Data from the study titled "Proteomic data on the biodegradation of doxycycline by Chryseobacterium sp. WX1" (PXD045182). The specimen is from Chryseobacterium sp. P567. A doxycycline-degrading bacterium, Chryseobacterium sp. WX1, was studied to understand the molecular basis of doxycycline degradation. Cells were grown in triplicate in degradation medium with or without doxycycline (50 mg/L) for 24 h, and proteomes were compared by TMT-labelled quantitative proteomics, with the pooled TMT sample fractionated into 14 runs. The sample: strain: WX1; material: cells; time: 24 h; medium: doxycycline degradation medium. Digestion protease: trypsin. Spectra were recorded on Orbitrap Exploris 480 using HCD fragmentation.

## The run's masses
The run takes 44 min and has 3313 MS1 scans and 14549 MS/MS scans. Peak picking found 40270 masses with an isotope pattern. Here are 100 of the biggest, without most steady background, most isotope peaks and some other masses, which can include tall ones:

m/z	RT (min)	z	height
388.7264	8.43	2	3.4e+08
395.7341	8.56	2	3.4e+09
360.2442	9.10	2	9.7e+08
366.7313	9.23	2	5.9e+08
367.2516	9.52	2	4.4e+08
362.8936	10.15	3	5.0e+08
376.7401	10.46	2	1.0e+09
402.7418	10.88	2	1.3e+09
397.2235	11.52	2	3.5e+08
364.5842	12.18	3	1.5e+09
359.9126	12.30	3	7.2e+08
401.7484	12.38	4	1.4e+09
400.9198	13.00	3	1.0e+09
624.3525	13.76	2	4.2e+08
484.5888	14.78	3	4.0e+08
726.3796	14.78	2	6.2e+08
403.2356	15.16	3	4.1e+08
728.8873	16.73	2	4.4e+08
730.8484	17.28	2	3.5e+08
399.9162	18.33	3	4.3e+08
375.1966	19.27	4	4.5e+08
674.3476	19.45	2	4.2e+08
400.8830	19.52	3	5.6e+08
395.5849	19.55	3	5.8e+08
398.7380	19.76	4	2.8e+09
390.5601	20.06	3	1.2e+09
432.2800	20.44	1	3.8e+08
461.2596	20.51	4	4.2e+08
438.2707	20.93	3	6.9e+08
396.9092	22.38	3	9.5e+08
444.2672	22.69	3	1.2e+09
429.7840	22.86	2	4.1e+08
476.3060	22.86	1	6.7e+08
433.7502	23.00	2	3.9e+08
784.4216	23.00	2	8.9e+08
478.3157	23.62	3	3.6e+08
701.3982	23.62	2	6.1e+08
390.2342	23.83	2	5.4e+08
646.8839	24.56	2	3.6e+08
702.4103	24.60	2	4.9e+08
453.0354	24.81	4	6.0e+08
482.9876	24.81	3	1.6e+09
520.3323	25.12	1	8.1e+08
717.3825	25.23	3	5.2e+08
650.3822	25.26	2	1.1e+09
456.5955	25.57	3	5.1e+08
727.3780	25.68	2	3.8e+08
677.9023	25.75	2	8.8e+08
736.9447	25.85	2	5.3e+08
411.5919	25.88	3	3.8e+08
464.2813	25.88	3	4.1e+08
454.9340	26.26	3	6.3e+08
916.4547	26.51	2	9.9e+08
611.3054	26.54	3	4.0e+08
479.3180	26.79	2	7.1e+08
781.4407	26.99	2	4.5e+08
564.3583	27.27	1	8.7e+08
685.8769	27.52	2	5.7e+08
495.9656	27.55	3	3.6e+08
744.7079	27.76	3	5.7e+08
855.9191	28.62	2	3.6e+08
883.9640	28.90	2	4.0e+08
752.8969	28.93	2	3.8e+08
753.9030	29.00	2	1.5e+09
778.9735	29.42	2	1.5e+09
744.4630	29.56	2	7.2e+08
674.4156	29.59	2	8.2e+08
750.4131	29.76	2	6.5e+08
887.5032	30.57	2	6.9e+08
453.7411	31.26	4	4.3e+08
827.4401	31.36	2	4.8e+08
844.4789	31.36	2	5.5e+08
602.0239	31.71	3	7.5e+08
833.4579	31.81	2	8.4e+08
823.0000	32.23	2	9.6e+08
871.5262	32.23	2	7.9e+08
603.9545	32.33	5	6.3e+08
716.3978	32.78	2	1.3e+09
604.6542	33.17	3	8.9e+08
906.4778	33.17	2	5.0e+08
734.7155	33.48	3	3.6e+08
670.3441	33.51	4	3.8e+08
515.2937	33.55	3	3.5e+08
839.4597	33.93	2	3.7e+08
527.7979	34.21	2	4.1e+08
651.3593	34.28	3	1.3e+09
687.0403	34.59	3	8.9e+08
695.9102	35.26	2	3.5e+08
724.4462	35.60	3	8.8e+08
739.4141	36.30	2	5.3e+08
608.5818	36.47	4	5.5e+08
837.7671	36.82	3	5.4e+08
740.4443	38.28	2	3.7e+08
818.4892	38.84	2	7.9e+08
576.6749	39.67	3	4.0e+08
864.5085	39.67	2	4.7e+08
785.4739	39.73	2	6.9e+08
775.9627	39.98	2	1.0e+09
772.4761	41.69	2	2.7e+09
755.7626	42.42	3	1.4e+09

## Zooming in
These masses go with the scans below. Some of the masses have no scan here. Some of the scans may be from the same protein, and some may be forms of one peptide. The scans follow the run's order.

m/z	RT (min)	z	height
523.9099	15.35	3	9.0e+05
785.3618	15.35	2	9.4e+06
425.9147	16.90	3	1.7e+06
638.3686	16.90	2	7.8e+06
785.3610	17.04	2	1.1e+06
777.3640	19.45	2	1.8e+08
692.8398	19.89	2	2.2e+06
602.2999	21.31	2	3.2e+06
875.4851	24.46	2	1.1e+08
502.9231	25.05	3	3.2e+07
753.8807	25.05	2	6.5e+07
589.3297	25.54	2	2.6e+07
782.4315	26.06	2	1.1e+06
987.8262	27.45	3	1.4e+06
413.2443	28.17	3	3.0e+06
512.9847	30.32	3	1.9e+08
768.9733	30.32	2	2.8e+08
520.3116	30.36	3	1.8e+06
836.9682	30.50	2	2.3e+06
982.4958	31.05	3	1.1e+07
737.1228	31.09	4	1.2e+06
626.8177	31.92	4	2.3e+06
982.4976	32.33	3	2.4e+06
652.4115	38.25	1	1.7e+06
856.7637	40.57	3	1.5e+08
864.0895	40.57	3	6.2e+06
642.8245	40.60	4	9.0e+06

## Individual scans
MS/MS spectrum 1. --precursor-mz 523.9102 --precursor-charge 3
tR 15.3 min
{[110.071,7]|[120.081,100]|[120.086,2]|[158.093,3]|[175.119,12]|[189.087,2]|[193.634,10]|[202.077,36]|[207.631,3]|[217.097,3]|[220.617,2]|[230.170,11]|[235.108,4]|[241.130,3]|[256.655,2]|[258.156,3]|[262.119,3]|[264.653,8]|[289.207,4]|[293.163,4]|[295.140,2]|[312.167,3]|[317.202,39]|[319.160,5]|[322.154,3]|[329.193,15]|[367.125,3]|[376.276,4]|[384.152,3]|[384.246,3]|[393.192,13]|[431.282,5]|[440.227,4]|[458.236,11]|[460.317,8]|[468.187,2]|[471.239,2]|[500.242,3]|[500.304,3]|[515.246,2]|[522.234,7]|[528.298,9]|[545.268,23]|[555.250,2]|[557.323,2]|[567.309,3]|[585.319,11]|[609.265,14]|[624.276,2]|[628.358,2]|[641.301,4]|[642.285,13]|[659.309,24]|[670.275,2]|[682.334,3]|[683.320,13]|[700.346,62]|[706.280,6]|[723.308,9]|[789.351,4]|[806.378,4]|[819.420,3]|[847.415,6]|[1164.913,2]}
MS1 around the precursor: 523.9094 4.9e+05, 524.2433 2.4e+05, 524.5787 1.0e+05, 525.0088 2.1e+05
First choice: [TMT6plex]-SPNGDFNSEAM[Oxidation]R
P(correct): 0.99
Runners-up: n/a
Fragment assignments: imm. F at 120.081, y1-NH3 at 158.093, y1 at 175.119, whole tag at 230.170, y2-CH4SO at 258.156, internal-FN at 262.119, a1 at 289.207, b1 at 317.202, y2 at 322.154, y3-CH4SO at 329.193, internal-PNGD at 384.152, y3 at 393.192, y4-CH4SO at 458.236, a3 at 500.304, y4 at 522.234, b3 at 528.298, y5-CH4SO at 545.268, a4 at 557.323, b4-H2O at 567.309, b4 at 585.319, y5 at 609.265, y6-CH4SO at 659.309, b5-H2O at 682.334, b5-NH3 at 683.320, b5 at 700.346, y6-NH3 at 706.280, y6 at 723.308, y7-CH4SO at 806.378, a6 at 819.420, b6 at 847.415

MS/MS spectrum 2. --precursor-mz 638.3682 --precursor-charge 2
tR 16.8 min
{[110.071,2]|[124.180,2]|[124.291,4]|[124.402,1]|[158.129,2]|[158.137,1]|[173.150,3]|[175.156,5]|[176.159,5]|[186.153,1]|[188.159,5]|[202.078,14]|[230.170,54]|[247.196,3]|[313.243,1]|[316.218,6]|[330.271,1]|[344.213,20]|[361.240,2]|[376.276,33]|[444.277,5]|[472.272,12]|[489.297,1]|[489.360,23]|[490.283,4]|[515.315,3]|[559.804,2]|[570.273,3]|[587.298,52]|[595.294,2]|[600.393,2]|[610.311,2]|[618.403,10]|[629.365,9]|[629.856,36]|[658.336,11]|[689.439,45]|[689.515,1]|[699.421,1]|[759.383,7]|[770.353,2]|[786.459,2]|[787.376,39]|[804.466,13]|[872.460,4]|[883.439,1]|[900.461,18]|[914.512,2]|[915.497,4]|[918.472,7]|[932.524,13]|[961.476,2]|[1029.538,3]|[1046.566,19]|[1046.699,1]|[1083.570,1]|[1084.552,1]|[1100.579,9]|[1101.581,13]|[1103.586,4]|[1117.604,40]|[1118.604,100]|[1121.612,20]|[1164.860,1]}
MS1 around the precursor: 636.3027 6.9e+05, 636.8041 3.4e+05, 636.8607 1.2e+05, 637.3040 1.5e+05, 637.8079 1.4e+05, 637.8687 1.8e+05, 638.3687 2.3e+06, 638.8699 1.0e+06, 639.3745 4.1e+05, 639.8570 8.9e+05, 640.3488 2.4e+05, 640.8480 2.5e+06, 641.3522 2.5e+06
First choice: [TMT6plex]-NQDAEIK[TMT6plex]
P(correct): 0.95
Runners-up: n/a
Fragment assignments: whole tag at 230.170, a1 at 316.218, b1 at 344.213, y1 at 376.276, a2 at 444.277, b2 at 472.272, y2 at 489.360, b3-NH3 at 570.273, b3 at 587.298, y3-H2O at 600.393, y3 at 618.403, precursor-H2O²⁺ at 629.365, precursor-NH3²⁺ at 629.856, b4 at 658.336, y4 at 689.439, a5 at 759.383, b5-NH3 at 770.353, y5-H2O at 786.459, b5 at 787.376, y5 at 804.466, b6-NH3 at 883.439, b6 at 900.461, y6-H2O at 914.512, y6-NH3 at 915.497, y6 at 932.524

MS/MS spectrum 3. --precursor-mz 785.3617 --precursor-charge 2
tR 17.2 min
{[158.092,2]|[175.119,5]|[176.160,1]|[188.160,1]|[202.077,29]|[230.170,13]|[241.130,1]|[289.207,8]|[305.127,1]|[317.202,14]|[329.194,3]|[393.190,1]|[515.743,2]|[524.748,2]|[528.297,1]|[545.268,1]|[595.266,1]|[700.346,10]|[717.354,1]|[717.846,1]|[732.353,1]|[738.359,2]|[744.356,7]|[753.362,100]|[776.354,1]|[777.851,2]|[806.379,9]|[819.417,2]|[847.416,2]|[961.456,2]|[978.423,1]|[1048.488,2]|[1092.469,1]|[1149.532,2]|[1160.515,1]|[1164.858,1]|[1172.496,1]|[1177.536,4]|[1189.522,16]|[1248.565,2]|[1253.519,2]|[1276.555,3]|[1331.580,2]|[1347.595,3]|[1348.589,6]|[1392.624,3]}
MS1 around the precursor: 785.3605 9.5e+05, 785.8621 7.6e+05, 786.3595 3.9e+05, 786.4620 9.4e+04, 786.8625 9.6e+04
Same neutral mass as scan 1, at another charge, but 2 min later. Recurring here: scan 1's b1, b3, b5, b6, y1 and y3.
First choice: [TMT6plex]-SPNGDFNSEAM[Oxidation]R
P(correct): 0.99
Runners-up: n/a
Fragment assignments: y1-NH3 at 158.092, y1 at 175.119, whole tag at 230.170, a1 at 289.207, y2-NH3 at 305.127, b1 at 317.202, y3-CH4SO at 329.194, y3 at 393.190, b3 at 528.297, y5-CH4SO at 545.268, b5 at 700.346, precursor-CH4SO²⁺ at 753.362, precursor-H2O²⁺ at 776.354, y7-CH4SO at 806.379, a6 at 819.417, b6 at 847.416, b7 at 961.456, y9-CH4SO at 978.423, b8 at 1048.488, y10-CH4SO at 1092.469, a9 at 1149.532, b9 at 1177.536, y11-CH4SO at 1189.522, b10 at 1248.565, y11 at 1253.519

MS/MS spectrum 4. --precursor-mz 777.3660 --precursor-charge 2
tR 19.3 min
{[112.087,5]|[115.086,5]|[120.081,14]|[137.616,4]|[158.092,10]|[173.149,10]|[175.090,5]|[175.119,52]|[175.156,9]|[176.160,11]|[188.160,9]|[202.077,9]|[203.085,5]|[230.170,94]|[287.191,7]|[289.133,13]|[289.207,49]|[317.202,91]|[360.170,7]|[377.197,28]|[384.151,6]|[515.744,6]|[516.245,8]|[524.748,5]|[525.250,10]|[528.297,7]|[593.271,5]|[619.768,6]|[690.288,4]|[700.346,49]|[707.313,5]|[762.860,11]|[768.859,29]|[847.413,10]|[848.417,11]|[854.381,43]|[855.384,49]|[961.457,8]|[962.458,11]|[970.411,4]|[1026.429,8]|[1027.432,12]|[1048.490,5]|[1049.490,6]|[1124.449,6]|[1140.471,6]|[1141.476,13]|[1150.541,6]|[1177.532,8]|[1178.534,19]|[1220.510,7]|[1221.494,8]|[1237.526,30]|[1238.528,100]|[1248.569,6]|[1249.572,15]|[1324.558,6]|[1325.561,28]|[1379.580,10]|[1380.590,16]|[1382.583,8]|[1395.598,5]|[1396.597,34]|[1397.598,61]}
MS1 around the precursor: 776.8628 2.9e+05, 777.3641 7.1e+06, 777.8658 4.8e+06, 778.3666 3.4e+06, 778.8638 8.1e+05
Relative to scan 1, the neutral mass is about 15.99 Da lighter. Recurring here: scan 1's b1, b3, b5, b6 and y1. Moved by the same mass: scan 1's y3 to 377.197, y5 to 593.271, y6 to 707.313.
First choice: [TMT6plex]-SPNGDFNSEAMR
P(correct): 0.99
Runners-up: n/a
Fragment assignments: imm. R-NH3 at 112.087, imm. F at 120.081, y1-NH3 at 158.092, internal-AM-CO at 175.090, y1 at 175.119, internal-AM at 203.085, whole tag at 230.170, y2-NH3 at 289.133, a1 at 289.207, b1 at 317.202, y3-NH3 at 360.170, y3 at 377.197, internal-PNGD at 384.151, b3 at 528.297, y5 at 593.271, y6-NH3 at 690.288, b5 at 700.346, y6 at 707.313, b6 at 847.413, b6 13C at 848.417, y7 at 854.381, b7 at 961.457, y9 at 1026.429, b8 at 1048.490, b8 13C at 1049.490, y10 at 1140.471, b9 at 1177.532, y11 at 1237.526, b10 at 1248.569

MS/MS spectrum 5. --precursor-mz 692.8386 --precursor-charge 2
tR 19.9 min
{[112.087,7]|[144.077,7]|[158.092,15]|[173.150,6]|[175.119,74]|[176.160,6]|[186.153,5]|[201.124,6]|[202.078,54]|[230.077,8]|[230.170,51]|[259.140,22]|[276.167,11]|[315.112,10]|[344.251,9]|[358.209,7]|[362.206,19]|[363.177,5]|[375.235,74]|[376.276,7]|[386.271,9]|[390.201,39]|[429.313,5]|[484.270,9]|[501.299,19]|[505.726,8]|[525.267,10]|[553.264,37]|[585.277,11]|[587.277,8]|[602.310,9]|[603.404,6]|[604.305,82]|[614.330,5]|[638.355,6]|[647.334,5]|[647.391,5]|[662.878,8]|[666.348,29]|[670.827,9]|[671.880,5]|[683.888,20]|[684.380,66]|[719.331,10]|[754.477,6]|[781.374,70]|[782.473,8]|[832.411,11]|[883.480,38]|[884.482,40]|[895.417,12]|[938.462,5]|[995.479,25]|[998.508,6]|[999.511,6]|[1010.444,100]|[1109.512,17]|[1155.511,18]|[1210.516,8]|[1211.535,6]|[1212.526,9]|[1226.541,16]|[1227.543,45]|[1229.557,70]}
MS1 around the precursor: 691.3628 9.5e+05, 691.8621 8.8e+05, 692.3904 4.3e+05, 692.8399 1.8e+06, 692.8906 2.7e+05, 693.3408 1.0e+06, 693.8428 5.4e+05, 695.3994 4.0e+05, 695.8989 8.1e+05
First choice: [TMT6plex]-C[Carbamidomethyl]YIDNDVTR
P(correct): 0.99
Runners-up: n/a
Fragment assignments: imm. R-NH3 at 112.087, y1-NH3 at 158.092, y1 at 175.119, internal-VT at 201.124, internal-DN at 230.077, whole tag at 230.170, y2-NH3 at 259.140, y2 at 276.167, y3-NH3 at 358.209, a1 at 362.206, y3 at 375.235, b1 at 390.201, a2 at 525.267, b2 at 553.264, y5-NH3 at 587.277, y5 at 604.305, a3 at 638.355, b3 at 666.348, y6 at 719.331, b4 at 781.374, y7 at 832.411, b5 at 895.417, y8 at 995.479, b6 at 1010.444, b7 at 1109.512

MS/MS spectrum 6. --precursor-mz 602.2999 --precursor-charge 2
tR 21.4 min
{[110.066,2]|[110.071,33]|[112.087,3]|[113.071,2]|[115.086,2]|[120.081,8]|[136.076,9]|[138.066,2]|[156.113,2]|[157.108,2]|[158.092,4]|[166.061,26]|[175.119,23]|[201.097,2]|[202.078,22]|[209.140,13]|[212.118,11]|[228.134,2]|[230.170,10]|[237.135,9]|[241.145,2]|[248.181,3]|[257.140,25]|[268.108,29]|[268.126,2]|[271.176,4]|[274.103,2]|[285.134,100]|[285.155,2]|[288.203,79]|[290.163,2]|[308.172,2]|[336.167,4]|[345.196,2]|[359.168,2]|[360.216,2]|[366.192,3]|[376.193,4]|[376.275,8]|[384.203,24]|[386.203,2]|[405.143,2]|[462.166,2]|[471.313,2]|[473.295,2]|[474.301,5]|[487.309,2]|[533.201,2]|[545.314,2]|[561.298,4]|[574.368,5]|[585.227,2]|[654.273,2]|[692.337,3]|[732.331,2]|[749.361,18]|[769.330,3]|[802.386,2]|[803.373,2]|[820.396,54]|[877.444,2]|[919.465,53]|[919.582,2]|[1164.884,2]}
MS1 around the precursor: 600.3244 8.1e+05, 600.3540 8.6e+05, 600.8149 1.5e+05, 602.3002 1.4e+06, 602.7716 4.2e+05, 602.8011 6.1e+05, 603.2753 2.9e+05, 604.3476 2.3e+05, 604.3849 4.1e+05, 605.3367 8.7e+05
First choice: FHVAGMGTDIR
P(correct): 0.90
Runners-up: FHVAGMGTDLR [0.10]
The sequence fits with Ile and with Leu.
Fragment assignments for the first candidate: imm. H at 110.071, imm. R-NH3 at 112.087, imm. F at 120.081, y1-H2O at 157.108, y1-NH3 at 158.092, y1 at 175.119, internal-HV-CO at 209.140, internal-VAG at 228.134, internal-HV at 237.135, a2 at 257.140, y2-NH3 at 271.176, internal-GTD at 274.103, b2 at 285.134, y2 at 288.203, internal-HVA at 308.172, b3-H2O at 366.192, b3 at 384.203, y3-NH3 at 386.203, internal-MGTD at 405.143, y5 at 561.298, y6 at 692.337, y7-NH3 at 732.331, y7 at 749.361, y8-H2O at 802.386, y8-NH3 at 803.373, y8 at 820.396, y9 at 919.465

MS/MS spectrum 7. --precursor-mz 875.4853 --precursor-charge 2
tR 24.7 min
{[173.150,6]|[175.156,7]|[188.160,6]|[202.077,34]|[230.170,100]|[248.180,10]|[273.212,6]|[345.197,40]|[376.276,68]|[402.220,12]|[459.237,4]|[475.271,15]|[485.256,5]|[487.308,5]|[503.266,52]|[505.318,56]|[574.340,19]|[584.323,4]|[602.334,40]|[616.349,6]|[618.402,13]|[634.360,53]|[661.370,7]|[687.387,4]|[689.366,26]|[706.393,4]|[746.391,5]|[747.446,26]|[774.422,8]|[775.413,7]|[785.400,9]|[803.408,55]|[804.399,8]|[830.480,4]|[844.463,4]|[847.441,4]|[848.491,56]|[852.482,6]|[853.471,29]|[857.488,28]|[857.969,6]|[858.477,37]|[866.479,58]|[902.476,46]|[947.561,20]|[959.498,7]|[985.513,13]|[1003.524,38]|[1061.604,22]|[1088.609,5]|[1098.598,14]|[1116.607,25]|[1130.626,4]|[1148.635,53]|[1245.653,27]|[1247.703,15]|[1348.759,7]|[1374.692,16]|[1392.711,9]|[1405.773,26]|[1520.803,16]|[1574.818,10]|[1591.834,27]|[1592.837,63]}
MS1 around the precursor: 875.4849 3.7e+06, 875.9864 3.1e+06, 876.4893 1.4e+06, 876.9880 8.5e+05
First choice: [TMT6plex]-DGTVSNVTIEEK[TMT6plex]
P(correct): 0.99
Runners-up: n/a
Fragment assignments: whole tag at 230.170, b1 at 345.197, y1 at 376.276, b2 at 402.220, a3 at 475.271, b3-H2O at 485.256, y2-H2O at 487.308, b3 at 503.266, y2 at 505.318, a4 at 574.340, b4-H2O at 584.323, b4 at 602.334, y3-H2O at 616.349, y3 at 634.360, a5 at 661.370, b5 at 689.366, y4 at 747.446, a6 at 775.413, b6-H2O at 785.400, b6 at 803.408, y5-H2O at 830.480, y5 at 848.491, precursor-H2O²⁺ at 866.479, b7 at 902.476, y6 at 947.561, b8-H2O at 985.513, b8 at 1003.524, y7 at 1061.604, a9 at 1088.609, b9-H2O at 1098.598, b9 at 1116.607, y8-H2O at 1130.626, y8 at 1148.635, b10 at 1245.653, y9 at 1247.703, y10 at 1348.759, b11 at 1374.692, y11 at 1405.773

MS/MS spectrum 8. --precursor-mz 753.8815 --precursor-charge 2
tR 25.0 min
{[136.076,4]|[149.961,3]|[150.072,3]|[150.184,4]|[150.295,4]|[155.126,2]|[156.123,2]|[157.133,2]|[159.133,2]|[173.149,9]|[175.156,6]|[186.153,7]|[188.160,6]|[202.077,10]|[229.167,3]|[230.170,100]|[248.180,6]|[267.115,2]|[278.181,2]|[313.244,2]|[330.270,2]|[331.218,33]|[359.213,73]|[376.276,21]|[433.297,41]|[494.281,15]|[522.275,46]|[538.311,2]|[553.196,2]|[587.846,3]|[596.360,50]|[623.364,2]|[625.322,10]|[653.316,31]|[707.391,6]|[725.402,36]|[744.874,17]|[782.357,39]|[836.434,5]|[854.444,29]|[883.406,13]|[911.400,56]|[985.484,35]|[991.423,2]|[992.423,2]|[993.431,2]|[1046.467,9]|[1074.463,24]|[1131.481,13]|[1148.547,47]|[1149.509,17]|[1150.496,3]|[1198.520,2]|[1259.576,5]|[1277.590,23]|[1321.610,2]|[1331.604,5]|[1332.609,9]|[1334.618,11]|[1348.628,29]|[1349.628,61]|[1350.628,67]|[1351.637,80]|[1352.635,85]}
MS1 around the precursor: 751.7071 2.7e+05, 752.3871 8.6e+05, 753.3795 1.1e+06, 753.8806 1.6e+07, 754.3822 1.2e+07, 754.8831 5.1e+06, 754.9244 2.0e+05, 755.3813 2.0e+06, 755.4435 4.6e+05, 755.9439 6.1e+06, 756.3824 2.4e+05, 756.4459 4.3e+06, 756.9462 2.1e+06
First choice: [TMT6plex]-EYMEEYGK[TMT6plex]
P(correct): 0.99
Runners-up: n/a
Fragment assignments: imm. Y at 136.076, whole tag at 230.170, a1 at 331.218, b1 at 359.213, y1 at 376.276, y2 at 433.297, a2 at 494.281, b2 at 522.275, internal-YMEE at 553.196, y3 at 596.360, a3 at 625.322, b3 at 653.316, y4-H2O at 707.391, y4 at 725.402, precursor-H2O²⁺ at 744.874, b4 at 782.357, y5-H2O at 836.434, y5 at 854.444, a5 at 883.406, b5 at 911.400, y6 at 985.484, a6 at 1046.467, b6 at 1074.463, b7 at 1131.481, y7 at 1148.547

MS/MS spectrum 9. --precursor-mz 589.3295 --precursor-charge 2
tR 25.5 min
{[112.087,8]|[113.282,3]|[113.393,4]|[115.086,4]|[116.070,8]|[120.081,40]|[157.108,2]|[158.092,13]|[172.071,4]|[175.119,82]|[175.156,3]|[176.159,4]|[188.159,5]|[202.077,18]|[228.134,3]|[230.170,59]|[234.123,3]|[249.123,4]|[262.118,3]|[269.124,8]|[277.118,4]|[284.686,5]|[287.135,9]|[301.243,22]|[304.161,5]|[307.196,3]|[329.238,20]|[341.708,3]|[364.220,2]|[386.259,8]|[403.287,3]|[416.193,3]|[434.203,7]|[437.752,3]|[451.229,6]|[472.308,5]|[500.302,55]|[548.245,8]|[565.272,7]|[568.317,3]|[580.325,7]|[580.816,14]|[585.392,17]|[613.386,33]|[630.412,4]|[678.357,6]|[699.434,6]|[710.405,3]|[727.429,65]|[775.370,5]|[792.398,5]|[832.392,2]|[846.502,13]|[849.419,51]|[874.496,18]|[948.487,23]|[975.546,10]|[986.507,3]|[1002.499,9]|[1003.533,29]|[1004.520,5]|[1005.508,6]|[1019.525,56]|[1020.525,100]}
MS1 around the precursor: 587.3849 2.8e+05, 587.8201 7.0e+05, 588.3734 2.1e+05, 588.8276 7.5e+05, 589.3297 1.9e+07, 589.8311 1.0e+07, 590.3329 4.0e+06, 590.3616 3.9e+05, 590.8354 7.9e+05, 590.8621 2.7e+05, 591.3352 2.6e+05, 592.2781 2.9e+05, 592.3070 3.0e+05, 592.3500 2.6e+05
First choice: [TMT6plex]-VGNINFER
P(correct): 0.99
Runners-up: n/a
Fragment assignments: imm. R-NH3 at 112.087, imm. F at 120.081, y1-H2O at 157.108, y1-NH3 at 158.092, internal-GN at 172.071, y1 at 175.119, internal-NI at 228.134, whole tag at 230.170, internal-NF-CO at 234.123, internal-FE-CO at 249.123, internal-NF at 262.118, internal-FE at 277.118, y2-NH3 at 287.135, a1 at 301.243, y2 at 304.161, b1 at 329.238, b2 at 386.259, y3-NH3 at 434.203, y3 at 451.229, a3 at 472.308, b3 at 500.302, y4-NH3 at 548.245, y4 at 565.272, precursor-H2O²⁺ at 580.325, precursor-NH3²⁺ at 580.816, a4 at 585.392, b4 at 613.386, y5 at 678.357, a5 at 699.434, b5-NH3 at 710.405, b5 at 727.429, y6-NH3 at 775.370, y6 at 792.398, y7-NH3 at 832.392, a6 at 846.502, y7 at 849.419, b6 at 874.496, a7 at 975.546, b7-NH3 at 986.507, b7 at 1003.533

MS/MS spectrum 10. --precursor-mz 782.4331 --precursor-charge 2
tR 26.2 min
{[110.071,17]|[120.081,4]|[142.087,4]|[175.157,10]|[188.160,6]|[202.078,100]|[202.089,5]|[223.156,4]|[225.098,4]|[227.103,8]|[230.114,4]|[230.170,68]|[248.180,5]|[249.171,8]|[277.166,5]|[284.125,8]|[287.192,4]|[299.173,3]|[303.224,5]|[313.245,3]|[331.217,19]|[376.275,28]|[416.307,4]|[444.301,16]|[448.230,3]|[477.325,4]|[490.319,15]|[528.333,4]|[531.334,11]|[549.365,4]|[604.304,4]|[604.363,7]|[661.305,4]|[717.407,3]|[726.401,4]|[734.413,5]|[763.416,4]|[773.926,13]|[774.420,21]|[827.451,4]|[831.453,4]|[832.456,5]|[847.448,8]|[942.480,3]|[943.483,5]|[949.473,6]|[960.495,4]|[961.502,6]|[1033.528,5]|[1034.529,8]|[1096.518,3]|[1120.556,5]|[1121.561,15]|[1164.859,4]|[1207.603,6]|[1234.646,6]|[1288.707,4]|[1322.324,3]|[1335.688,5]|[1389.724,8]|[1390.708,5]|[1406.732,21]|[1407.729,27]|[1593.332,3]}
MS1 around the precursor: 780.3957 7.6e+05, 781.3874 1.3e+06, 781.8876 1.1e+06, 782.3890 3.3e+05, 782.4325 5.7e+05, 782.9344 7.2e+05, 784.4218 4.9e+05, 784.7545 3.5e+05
First choice: [TMT6plex]-TISWNENNK[TMT6plex]
P(correct): 0.99
Runners-up: n/a
Fragment assignments: whole tag at 230.170, a1 at 303.224, b1 at 331.217, y1 at 376.275, a2 at 416.307, b2 at 444.301, y2 at 490.319, b3 at 531.334, y3 at 604.363, b4 at 717.407, precursor-NH3²⁺ at 773.926, b5 at 831.453, y5 at 847.448, b6-H2O at 942.480, b6-NH3 at 943.483, b6 at 960.495, y6 at 1033.528, y7 at 1120.556

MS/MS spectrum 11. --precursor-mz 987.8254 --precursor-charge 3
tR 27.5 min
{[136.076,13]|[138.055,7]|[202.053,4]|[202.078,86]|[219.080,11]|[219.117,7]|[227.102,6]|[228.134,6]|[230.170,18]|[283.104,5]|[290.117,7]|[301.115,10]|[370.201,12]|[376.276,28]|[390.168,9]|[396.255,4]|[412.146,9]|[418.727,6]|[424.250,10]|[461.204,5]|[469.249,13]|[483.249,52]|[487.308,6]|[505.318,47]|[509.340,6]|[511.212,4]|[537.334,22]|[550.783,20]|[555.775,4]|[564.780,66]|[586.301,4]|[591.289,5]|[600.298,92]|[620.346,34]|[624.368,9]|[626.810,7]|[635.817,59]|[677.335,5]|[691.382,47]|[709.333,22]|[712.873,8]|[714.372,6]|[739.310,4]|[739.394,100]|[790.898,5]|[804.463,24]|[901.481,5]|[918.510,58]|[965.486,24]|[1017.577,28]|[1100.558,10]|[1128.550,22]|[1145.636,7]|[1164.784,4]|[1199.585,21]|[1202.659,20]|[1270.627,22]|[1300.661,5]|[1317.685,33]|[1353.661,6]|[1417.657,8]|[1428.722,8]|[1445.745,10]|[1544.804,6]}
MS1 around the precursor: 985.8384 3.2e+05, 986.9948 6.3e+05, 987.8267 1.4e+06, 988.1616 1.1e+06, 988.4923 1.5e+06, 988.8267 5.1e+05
First choice: [TMT6plex]-GHISDPEYAAM[Oxidation]VQN[Deamidated]GQVNLADEK[TMT6plex]
P(correct): 0.90
Runners-up: n/a
Fragment assignments: imm. Y at 136.076, internal-AM[Oxidation] at 219.080, internal-PE at 227.102, internal-VQ at 228.134, whole tag at 230.170, internal-AAM[Oxidation] at 290.117, internal-QN[Deamidated]G at 301.115, b5²⁺ at 370.201, y1 at 376.276, internal-PEY at 390.168, a2 at 396.255, b6²⁺ at 418.727, b2 at 424.250, internal-PEYA at 461.204, b7²⁺ at 483.249, y2-H2O at 487.308, y2 at 505.318, a3 at 509.340, b3 at 537.334, b8-H2O²⁺ at 555.775, b8²⁺ at 564.780, b9-H2O²⁺ at 591.289, b9²⁺ at 600.298, y3 at 620.346, b4 at 624.368, b10-H2O²⁺ at 626.810, b10²⁺ at 635.817, y4 at 691.382, b11²⁺ at 709.333, y11-H2O²⁺ at 714.372, b5 at 739.394, y5 at 804.463, y6-NH3 at 901.481, y6 at 918.510, b7 at 965.486, y7 at 1017.577, a8 at 1100.558, b8 at 1128.550, y8 at 1145.636, b9 at 1199.585, y9 at 1202.659, b10 at 1270.627, y10-NH3 at 1300.661, y10 at 1317.685, b11-CH4SO at 1353.661, b11 at 1417.657, y11-NH3 at 1428.722, y11 at 1445.745, y12 at 1544.804

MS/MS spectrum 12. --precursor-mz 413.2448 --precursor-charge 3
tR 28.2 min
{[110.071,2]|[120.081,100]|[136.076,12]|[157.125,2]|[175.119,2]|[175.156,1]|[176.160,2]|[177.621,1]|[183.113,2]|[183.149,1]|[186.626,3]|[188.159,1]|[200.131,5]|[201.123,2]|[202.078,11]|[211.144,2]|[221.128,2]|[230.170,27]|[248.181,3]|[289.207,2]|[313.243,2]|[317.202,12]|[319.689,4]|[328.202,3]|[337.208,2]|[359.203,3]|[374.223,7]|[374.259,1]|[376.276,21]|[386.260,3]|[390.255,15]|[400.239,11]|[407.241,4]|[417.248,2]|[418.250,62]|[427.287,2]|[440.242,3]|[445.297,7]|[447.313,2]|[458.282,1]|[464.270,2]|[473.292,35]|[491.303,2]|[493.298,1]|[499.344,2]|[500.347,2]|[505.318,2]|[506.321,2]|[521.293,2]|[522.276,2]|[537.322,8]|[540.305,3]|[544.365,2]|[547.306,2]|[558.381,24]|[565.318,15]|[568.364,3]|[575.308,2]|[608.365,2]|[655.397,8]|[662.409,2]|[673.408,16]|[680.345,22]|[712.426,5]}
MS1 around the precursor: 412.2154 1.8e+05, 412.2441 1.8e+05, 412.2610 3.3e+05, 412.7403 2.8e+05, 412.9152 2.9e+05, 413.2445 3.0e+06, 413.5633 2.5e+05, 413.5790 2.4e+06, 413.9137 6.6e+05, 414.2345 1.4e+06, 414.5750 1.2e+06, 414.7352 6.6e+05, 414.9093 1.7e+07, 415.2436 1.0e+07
First choice: [TMT6plex]-STFDLS[Dehydrated]K[TMT6plex]
P(correct): 0.90
Runners-up: n/a
Fragment assignments: imm. F at 120.081, internal-LS[Dehydrated] at 183.113, whole tag at 230.170, a1 at 289.207, b1 at 317.202, y4-H2O²⁺ at 328.202, y4²⁺ at 337.208, y1 at 376.276, a2 at 390.255, b2-H2O at 400.239, precursor-H2O³⁺ at 407.241, b2 at 418.250, y2-H2O at 427.287, y2 at 445.297, a3 at 537.322, b3-H2O at 547.306, y3 at 558.381, b3 at 565.318, y4-H2O at 655.397, y4 at 673.408, b4 at 680.345

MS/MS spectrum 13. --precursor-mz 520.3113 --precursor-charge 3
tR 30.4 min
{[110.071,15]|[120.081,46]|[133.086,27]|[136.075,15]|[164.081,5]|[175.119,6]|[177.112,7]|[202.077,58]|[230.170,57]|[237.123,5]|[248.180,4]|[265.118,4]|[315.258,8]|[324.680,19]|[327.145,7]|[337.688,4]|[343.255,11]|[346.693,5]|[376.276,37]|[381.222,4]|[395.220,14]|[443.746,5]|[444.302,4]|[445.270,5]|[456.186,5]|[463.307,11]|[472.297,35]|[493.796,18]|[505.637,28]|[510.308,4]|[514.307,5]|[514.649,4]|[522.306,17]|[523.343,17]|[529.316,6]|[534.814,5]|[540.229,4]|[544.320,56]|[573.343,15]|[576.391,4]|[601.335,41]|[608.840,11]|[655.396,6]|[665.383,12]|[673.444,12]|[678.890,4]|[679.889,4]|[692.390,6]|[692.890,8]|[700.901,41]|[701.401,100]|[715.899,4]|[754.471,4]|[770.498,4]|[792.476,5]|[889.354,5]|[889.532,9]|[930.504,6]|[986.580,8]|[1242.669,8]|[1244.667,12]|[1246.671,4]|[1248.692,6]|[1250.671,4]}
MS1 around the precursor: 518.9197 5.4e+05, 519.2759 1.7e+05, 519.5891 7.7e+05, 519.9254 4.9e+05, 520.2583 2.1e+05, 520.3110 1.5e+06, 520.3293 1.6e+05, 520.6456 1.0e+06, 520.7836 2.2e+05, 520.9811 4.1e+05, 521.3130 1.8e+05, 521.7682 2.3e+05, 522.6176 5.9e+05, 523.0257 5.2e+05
First choice: unknown

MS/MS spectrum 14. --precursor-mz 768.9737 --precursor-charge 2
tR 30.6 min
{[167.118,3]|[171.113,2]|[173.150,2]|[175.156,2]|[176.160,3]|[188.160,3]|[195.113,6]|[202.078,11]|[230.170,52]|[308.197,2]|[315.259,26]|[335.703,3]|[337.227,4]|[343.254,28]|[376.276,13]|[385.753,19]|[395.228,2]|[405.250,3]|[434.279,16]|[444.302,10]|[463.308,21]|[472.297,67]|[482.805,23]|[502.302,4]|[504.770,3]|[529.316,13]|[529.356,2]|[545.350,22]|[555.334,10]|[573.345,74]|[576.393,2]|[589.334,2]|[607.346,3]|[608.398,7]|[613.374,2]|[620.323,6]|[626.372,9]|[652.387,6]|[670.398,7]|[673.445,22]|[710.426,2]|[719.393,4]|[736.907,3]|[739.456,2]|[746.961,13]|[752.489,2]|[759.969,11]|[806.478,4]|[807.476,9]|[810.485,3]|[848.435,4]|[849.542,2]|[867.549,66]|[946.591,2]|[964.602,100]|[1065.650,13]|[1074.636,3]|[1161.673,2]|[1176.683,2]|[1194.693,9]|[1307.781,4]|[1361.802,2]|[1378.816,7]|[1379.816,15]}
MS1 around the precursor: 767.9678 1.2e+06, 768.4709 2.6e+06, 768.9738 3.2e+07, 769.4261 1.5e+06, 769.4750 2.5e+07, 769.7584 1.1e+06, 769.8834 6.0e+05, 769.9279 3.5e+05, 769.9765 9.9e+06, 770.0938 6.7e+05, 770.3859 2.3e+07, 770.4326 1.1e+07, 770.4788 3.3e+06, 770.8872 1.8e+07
First choice: [TMT6plex]-IETPPPPISK[TMT6plex]
P(correct): 0.99
Runners-up: n/a
Fragment assignments: internal-PP-CO at 167.118, internal-PP at 195.113, whole tag at 230.170, internal-PPI at 308.197, a1 at 315.259, b1 at 343.254, y1 at 376.276, y5²⁺ at 385.753, internal-PPIS at 395.228, internal-PPPI at 405.250, y6²⁺ at 434.279, a2 at 444.302, y2 at 463.308, b2 at 472.297, y7²⁺ at 482.805, internal-PPPPI at 502.302, a3 at 545.350, b3-H2O at 555.334, b3 at 573.345, y3 at 576.393, y9-NH3²⁺ at 589.334, b4-H2O at 652.387, b4 at 670.398, y4 at 673.445, y5-H2O at 752.489, precursor-H2O²⁺ at 759.969, y6-H2O at 849.542, y6 at 867.549, y7-H2O at 946.591, y7 at 964.602, y8 at 1065.650, b8 at 1074.636, b9 at 1161.673, y9-H2O at 1176.683, y9 at 1194.693

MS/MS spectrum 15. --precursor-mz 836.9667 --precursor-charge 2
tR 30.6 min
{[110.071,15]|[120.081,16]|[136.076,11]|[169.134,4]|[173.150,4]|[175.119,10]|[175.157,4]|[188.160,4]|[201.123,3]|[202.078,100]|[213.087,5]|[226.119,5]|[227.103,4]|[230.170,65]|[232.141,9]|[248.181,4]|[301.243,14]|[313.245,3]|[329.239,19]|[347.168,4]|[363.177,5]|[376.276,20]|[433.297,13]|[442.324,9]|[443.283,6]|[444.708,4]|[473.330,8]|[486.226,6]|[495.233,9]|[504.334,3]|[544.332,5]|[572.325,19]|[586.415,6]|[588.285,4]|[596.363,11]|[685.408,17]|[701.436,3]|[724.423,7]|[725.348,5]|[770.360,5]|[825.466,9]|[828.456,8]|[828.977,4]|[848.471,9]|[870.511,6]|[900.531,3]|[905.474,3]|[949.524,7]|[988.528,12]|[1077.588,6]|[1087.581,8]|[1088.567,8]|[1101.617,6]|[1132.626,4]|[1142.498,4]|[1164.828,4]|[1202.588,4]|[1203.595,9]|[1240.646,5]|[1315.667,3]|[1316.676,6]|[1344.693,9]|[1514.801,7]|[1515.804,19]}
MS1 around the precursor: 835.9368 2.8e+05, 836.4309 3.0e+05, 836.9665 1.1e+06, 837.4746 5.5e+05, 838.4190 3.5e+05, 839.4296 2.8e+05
First choice: [TMT6plex]-VNELYTQYGK[TMT6plex]
P(correct): 0.99
Runners-up: n/a
Fragment assignments: imm. Y at 136.076, whole tag at 230.170, a1 at 301.243, b1 at 329.239, y1 at 376.276, y2 at 433.297, b2 at 443.283, a3 at 544.332, b3 at 572.325, y3 at 596.363, b4 at 685.408, y4 at 724.423, y5 at 825.466, precursor-NH3²⁺ at 828.456, b5 at 848.471, b6 at 949.524, y6 at 988.528, b7 at 1077.588, y7 at 1101.617, b8 at 1240.646, y9 at 1344.693

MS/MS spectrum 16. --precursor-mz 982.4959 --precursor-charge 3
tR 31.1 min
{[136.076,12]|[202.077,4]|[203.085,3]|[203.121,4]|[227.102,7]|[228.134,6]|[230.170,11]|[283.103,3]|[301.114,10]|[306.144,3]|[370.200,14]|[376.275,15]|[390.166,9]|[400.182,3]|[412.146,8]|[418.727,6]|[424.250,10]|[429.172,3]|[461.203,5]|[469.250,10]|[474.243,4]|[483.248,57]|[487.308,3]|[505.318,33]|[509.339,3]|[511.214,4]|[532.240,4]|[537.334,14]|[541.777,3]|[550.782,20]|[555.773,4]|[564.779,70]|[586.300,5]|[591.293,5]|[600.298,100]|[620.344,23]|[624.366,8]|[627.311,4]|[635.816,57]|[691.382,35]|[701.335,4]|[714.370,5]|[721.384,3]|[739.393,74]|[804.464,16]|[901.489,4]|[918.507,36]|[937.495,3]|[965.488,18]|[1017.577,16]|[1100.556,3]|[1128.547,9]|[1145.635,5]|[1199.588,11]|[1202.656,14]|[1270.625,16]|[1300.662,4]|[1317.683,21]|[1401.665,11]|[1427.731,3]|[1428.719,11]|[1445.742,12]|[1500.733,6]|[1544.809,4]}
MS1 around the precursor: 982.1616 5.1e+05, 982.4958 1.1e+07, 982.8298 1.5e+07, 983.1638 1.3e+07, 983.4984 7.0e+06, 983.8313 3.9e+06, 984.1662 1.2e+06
Relative to scan 11, the neutral mass is about 15.99 Da lighter. Recurring here: that scan's y5, y6, y7, y8, y9, y10, y11 and y12. Shifted by that mass, divided by the ion's charge: that scan's b11 to 1401.665, b11²⁺ to 701.335.
First choice: [TMT6plex]-GHISDPEYAAMVQN[Deamidated]GQVNLADEK[TMT6plex]
P(correct): 0.99
Runners-up: n/a
Fragment assignments: imm. Y at 136.076, internal-AM at 203.085, internal-PE at 227.102, internal-VQ at 228.134, whole tag at 230.170, internal-QN[Deamidated]G at 301.114, internal-YAA at 306.144, b5²⁺ at 370.200, y1 at 376.275, internal-PEY at 390.166, internal-VQN[Deamidated]G at 400.182, b6²⁺ at 418.727, b2 at 424.250, internal-QN[Deamidated]GQ at 429.172, internal-PEYA at 461.203, b7-H2O²⁺ at 474.243, b7²⁺ at 483.248, y2-H2O at 487.308, y2 at 505.318, a3 at 509.339, internal-PEYAA at 532.240, b3 at 537.334, b8-H2O²⁺ at 555.773, b8²⁺ at 564.779, b9-H2O²⁺ at 591.293, b9²⁺ at 600.298, y3 at 620.344, b4 at 624.366, b10²⁺ at 635.816, y4 at 691.382, b11²⁺ at 701.335, y11-H2O²⁺ at 714.370, b5-H2O at 721.384, b5 at 739.393, y5 at 804.464, y6-NH3 at 901.489, y6 at 918.507, a7 at 937.495, b7 at 965.488, y7 at 1017.577, a8 at 1100.556, b8 at 1128.547, y8 at 1145.635, b9 at 1199.588, y9 at 1202.656, b10 at 1270.625, y10-NH3 at 1300.662, y10 at 1317.683, b11 at 1401.665, y11-H2O at 1427.731, y11-NH3 at 1428.719, y11 at 1445.742, b12 at 1500.733, y12 at 1544.809

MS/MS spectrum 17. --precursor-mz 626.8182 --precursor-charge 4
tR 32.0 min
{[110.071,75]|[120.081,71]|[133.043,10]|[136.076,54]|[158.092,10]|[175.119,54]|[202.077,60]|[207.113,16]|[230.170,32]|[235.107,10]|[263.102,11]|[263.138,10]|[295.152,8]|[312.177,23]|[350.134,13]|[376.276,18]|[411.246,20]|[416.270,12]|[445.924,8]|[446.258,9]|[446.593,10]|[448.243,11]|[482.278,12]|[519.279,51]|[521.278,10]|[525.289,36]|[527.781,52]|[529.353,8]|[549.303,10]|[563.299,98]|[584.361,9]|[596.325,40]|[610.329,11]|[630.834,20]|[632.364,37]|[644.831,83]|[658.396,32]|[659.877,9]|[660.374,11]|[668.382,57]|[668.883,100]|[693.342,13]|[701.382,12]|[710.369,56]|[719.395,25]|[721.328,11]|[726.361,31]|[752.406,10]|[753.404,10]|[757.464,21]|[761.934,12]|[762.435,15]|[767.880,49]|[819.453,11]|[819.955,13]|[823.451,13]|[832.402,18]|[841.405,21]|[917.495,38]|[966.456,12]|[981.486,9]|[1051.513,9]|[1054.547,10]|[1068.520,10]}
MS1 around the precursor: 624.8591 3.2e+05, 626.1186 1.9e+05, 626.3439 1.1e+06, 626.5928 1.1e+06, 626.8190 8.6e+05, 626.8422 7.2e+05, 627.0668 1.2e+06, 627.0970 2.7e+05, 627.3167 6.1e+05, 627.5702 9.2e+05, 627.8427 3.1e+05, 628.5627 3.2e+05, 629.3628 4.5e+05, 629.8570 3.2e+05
First choice: [TMT6plex]-SVLEVC[Carbamidomethyl]HAYYTELNANVHR
P(correct): 0.70
Runners-up: [TMT6plex]-SVLEVC[Carbamidomethyl]HAYYTEINANVHR [0.30]
The sequence fits with Ile and with Leu.
Fragment assignments for the first candidate: imm. H at 110.071, imm. C(cam) at 133.043, imm. Y at 136.076, y1-NH3 at 158.092, y1 at 175.119, internal-AY-CO at 207.113, whole tag at 230.170, internal-AY at 235.107, y2-NH3 at 295.152, y2 at 312.177, y3 at 411.246, b2 at 416.270, y4 at 525.289, b7²⁺ at 527.781, b3 at 529.353, b8²⁺ at 563.299, y5 at 596.325, b9²⁺ at 644.831, b4 at 658.396, y6-NH3 at 693.342, y6 at 710.369, b10²⁺ at 726.361, b5 at 757.464, b11-H2O²⁺ at 767.880, y7 at 823.451, b12-H2O²⁺ at 832.402, b12²⁺ at 841.405, b6 at 917.495, b15-H2O²⁺ at 981.486, b7 at 1054.547

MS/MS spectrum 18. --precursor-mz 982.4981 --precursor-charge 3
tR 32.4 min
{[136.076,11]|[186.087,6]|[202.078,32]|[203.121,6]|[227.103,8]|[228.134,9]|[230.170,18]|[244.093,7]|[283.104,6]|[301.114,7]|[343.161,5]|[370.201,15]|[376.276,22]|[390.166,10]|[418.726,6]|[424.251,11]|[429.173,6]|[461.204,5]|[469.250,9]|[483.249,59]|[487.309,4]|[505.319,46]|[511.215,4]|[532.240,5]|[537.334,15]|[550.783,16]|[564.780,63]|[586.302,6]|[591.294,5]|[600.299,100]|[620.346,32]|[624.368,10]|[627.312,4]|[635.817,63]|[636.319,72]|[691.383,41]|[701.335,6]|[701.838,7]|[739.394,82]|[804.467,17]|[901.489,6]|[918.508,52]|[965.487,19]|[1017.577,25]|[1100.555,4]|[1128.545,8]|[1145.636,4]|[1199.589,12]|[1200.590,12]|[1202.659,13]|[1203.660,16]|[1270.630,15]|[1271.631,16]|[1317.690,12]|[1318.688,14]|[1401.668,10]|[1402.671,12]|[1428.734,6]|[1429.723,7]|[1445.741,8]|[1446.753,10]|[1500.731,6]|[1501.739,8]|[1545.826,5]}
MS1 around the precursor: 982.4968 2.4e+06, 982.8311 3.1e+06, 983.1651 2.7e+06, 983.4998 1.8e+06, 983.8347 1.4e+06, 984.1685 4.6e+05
The same precursor as scan 16. Recurring here: scan 16's y4, y5, y6, y7, y8, y9, y10 and y11.
First choice: [TMT6plex]-GHISDPEYAAMVQN[Deamidated]GQVNLADEK[TMT6plex]
P(correct): 0.98
Runners-up: n/a
Fragment assignments: imm. Y at 136.076, internal-GQ at 186.087, internal-PE at 227.103, internal-VQ at 228.134, whole tag at 230.170, internal-QN[Deamidated] at 244.093, internal-QN[Deamidated]G at 301.114, internal-VQN[Deamidated] at 343.161, b5²⁺ at 370.201, y1 at 376.276, internal-PEY at 390.166, b6²⁺ at 418.726, b2 at 424.251, internal-QN[Deamidated]GQ at 429.173, internal-PEYA at 461.204, b7²⁺ at 483.249, y2-H2O at 487.309, y2 at 505.319, internal-PEYAA at 532.240, b3 at 537.334, b8²⁺ at 564.780, b9-H2O²⁺ at 591.294, b9²⁺ at 600.299, y3 at 620.346, b4 at 624.368, b10²⁺ at 635.817, b10²⁺ 13C at 636.319, y4 at 691.383, b11²⁺ at 701.335, b11²⁺ 13C at 701.838, b5 at 739.394, y5 at 804.467, y6-NH3 at 901.489, y6 at 918.508, b7 at 965.487, y7 at 1017.577, a8 at 1100.555, b8 at 1128.545, y8 at 1145.636, b9 at 1199.589, b9 13C at 1200.590, y9 at 1202.659, y9 13C at 1203.660, b10 at 1270.630, b10 13C at 1271.631, y10 at 1317.690, y10 13C at 1318.688, b11 at 1401.668, b11 13C at 1402.671, y11 at 1445.741, y11 13C at 1446.753, b12 at 1500.731, b12 13C at 1501.739

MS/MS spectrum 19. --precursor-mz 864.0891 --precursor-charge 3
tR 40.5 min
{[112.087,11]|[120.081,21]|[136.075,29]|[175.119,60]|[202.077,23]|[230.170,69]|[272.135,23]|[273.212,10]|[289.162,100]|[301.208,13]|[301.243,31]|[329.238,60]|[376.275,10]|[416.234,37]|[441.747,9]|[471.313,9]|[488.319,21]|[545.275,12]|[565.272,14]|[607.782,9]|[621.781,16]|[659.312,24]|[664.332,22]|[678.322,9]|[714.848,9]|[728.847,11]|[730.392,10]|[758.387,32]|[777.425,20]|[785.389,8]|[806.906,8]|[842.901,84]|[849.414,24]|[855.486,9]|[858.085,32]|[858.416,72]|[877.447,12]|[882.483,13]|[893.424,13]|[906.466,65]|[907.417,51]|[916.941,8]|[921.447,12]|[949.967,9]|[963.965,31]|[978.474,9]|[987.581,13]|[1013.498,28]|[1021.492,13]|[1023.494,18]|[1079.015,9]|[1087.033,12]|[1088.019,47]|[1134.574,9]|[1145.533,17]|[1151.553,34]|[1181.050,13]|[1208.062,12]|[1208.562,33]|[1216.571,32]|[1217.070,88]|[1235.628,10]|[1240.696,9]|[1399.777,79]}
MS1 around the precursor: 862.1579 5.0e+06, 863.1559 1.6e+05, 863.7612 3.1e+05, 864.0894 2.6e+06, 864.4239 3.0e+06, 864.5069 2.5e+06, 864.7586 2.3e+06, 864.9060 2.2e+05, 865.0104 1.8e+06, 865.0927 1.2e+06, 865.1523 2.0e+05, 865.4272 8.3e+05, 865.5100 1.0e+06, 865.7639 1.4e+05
First choice: no reliable match

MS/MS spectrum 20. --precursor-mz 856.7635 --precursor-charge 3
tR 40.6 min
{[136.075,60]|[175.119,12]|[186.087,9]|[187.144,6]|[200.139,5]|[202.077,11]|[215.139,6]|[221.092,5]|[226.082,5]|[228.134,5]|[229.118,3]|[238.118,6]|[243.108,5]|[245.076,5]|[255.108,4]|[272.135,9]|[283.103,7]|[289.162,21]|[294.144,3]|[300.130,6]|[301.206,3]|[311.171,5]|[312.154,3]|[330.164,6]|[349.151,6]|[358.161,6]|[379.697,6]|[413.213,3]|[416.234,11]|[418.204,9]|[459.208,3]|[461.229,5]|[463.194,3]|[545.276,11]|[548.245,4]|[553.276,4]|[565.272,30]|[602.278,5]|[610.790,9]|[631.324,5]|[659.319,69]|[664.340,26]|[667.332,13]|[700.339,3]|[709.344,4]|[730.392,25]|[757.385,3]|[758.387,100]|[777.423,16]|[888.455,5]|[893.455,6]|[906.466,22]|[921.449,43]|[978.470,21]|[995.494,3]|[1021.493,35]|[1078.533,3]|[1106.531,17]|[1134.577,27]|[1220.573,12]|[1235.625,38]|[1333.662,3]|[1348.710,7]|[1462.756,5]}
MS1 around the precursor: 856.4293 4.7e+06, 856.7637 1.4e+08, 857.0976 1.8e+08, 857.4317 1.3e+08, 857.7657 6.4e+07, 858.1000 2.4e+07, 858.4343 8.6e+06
First choice: [TMT6plex]-ADENVYGQNLTLDEIVFENR
P(correct): 0.99
Runners-up: n/a
Fragment assignments: imm. Y at 136.075, y1 at 175.119, internal-GQ at 186.087, internal-LT-CO at 187.144, internal-NL-CO at 200.139, internal-LT at 215.139, internal-YG at 221.092, internal-NL at 228.134, internal-LD at 229.118, internal-QN at 243.108, internal-DE at 245.076, y2-NH3 at 272.135, y2 at 289.162, internal-GQN at 300.130, b1 at 301.206, internal-TLD-H2O at 312.154, internal-TLD at 330.164, internal-YGQ at 349.151, internal-LDE at 358.161, internal-GQNL at 413.213, b2 at 416.234, y3 at 418.204, internal-TLDE at 459.208, internal-YGQN at 463.194, b3 at 545.276, y4-NH3 at 548.245, y4 at 565.272, a4 at 631.324, b4 at 659.319, y5 at 664.340, a5 at 730.392, b5 at 758.387, y6 at 777.423, y7-H2O at 888.455, a6 at 893.455, y7 at 906.466, b6 at 921.449, b7 at 978.470, y8 at 1021.493, a8 at 1078.533, b8 at 1106.531, y9 at 1134.577, b9 at 1220.573, y10 at 1235.625, b10 at 1333.662, y11 at 1348.710, y12 at 1462.756

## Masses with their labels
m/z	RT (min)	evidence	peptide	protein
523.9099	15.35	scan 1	[TMT6plex]-SPNGDFNSEAM[Oxidation]R	TonB family protein (A0A411DI79)
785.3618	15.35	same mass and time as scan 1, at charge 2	[TMT6plex]-SPNGDFNSEAM[Oxidation]R	TonB family protein (A0A411DI79)
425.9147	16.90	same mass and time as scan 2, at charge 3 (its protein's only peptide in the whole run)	[TMT6plex]-NQDAEIK[TMT6plex]	Probable ATP-binding protein YbiT (A0A4U8VNH4) (rests on one peptide)
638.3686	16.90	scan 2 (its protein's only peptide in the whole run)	[TMT6plex]-NQDAEIK[TMT6plex]	Probable ATP-binding protein YbiT (A0A4U8VNH4) (rests on one peptide)
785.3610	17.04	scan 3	[TMT6plex]-SPNGDFNSEAM[Oxidation]R	TonB family protein (A0A411DI79)
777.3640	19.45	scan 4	[TMT6plex]-SPNGDFNSEAMR	TonB family protein (A0A411DI79)
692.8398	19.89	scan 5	[TMT6plex]-C[Carbamidomethyl]YIDNDVTR	Gliding motility-associated C-terminal domain-containing protein (A0A411DR69)
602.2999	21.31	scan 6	FHVAGMGTDIR	DUF4421 domain-containing protein (A0A411DPH8)
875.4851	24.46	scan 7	[TMT6plex]-DGTVSNVTIEEK[TMT6plex]	TonB family protein (A0A411DI79)
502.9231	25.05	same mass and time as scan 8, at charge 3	[TMT6plex]-EYMEEYGK[TMT6plex]	Peptidyl-prolyl cis-trans isomerase (A0A411DPS7)
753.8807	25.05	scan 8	[TMT6plex]-EYMEEYGK[TMT6plex]	Peptidyl-prolyl cis-trans isomerase (A0A411DPS7)
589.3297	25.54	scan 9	[TMT6plex]-VGNINFER	AIM24 family protein (A0AAD0YXX0)
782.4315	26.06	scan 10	[TMT6plex]-TISWNENNK[TMT6plex]	Gliding motility-associated C-terminal domain-containing protein (A0A411DR69)
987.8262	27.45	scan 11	[TMT6plex]-GHISDPEYAAM[Oxidation]VQN[Deamidated]GQVNLADEK[TMT6plex]	DUF4421 domain-containing protein (A0A411DPH8)
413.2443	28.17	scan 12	[TMT6plex]-STFDLS[Dehydrated]K[TMT6plex]	Gliding motility-associated C-terminal domain-containing protein (A0A411DR69)
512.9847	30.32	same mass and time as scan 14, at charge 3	[TMT6plex]-IETPPPPISK[TMT6plex]	TonB family protein (A0A411DI79)
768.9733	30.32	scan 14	[TMT6plex]-IETPPPPISK[TMT6plex]	TonB family protein (A0A411DI79)
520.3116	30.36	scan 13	no label	-
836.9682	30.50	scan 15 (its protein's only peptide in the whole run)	[TMT6plex]-VNELYTQYGK[TMT6plex]	DUF3828 domain-containing protein (A0A411DIC4) (rests on one peptide)
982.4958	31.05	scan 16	[TMT6plex]-GHISDPEYAAMVQN[Deamidated]GQVNLADEK[TMT6plex]	DUF4421 domain-containing protein (A0A411DPH8)
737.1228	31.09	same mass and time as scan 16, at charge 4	[TMT6plex]-GHISDPEYAAMVQN[Deamidated]GQVNLADEK[TMT6plex]	DUF4421 domain-containing protein (A0A411DPH8)
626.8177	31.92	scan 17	[TMT6plex]-SVLEVC[Carbamidomethyl]HAYYTELNANVHR (I or L uncertain)	Cysteine desulfurase (A0AAD0YXX3)
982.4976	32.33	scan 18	[TMT6plex]-GHISDPEYAAMVQN[Deamidated]GQVNLADEK[TMT6plex]	DUF4421 domain-containing protein (A0A411DPH8)
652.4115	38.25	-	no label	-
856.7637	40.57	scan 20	[TMT6plex]-ADENVYGQNLTLDEIVFENR	TonB family protein (A0A411DI79)
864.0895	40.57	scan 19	no label	-
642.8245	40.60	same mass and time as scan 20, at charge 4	[TMT6plex]-ADENVYGQNLTLDEIVFENR	TonB family protein (A0A411DI79)

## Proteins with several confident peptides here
- Scans 1, 3, 4, 7, 14 and 20: 4 peptides of TonB family protein (EU348_01930, A0A411DI79, Chryseobacterium indologenes). These scans cover residues 2-21, 124-133 and 226-249 of its 280 residues.
- Scans 5, 10 and 12: 3 peptides of Gliding motility-associated C-terminal domain-containing protein (EU348_17510, A0A411DR69, Chryseobacterium indologenes). These scans cover residues 404-419 and 690-698 of its 715 residues.
- Scans 6, 11, 16 and 18: 2 peptides of DUF4421 domain-containing protein (EU348_14185, A0A411DPH8, Chryseobacterium indologenes). These scans cover residues 151-173 and 232-242 of its 303 residues.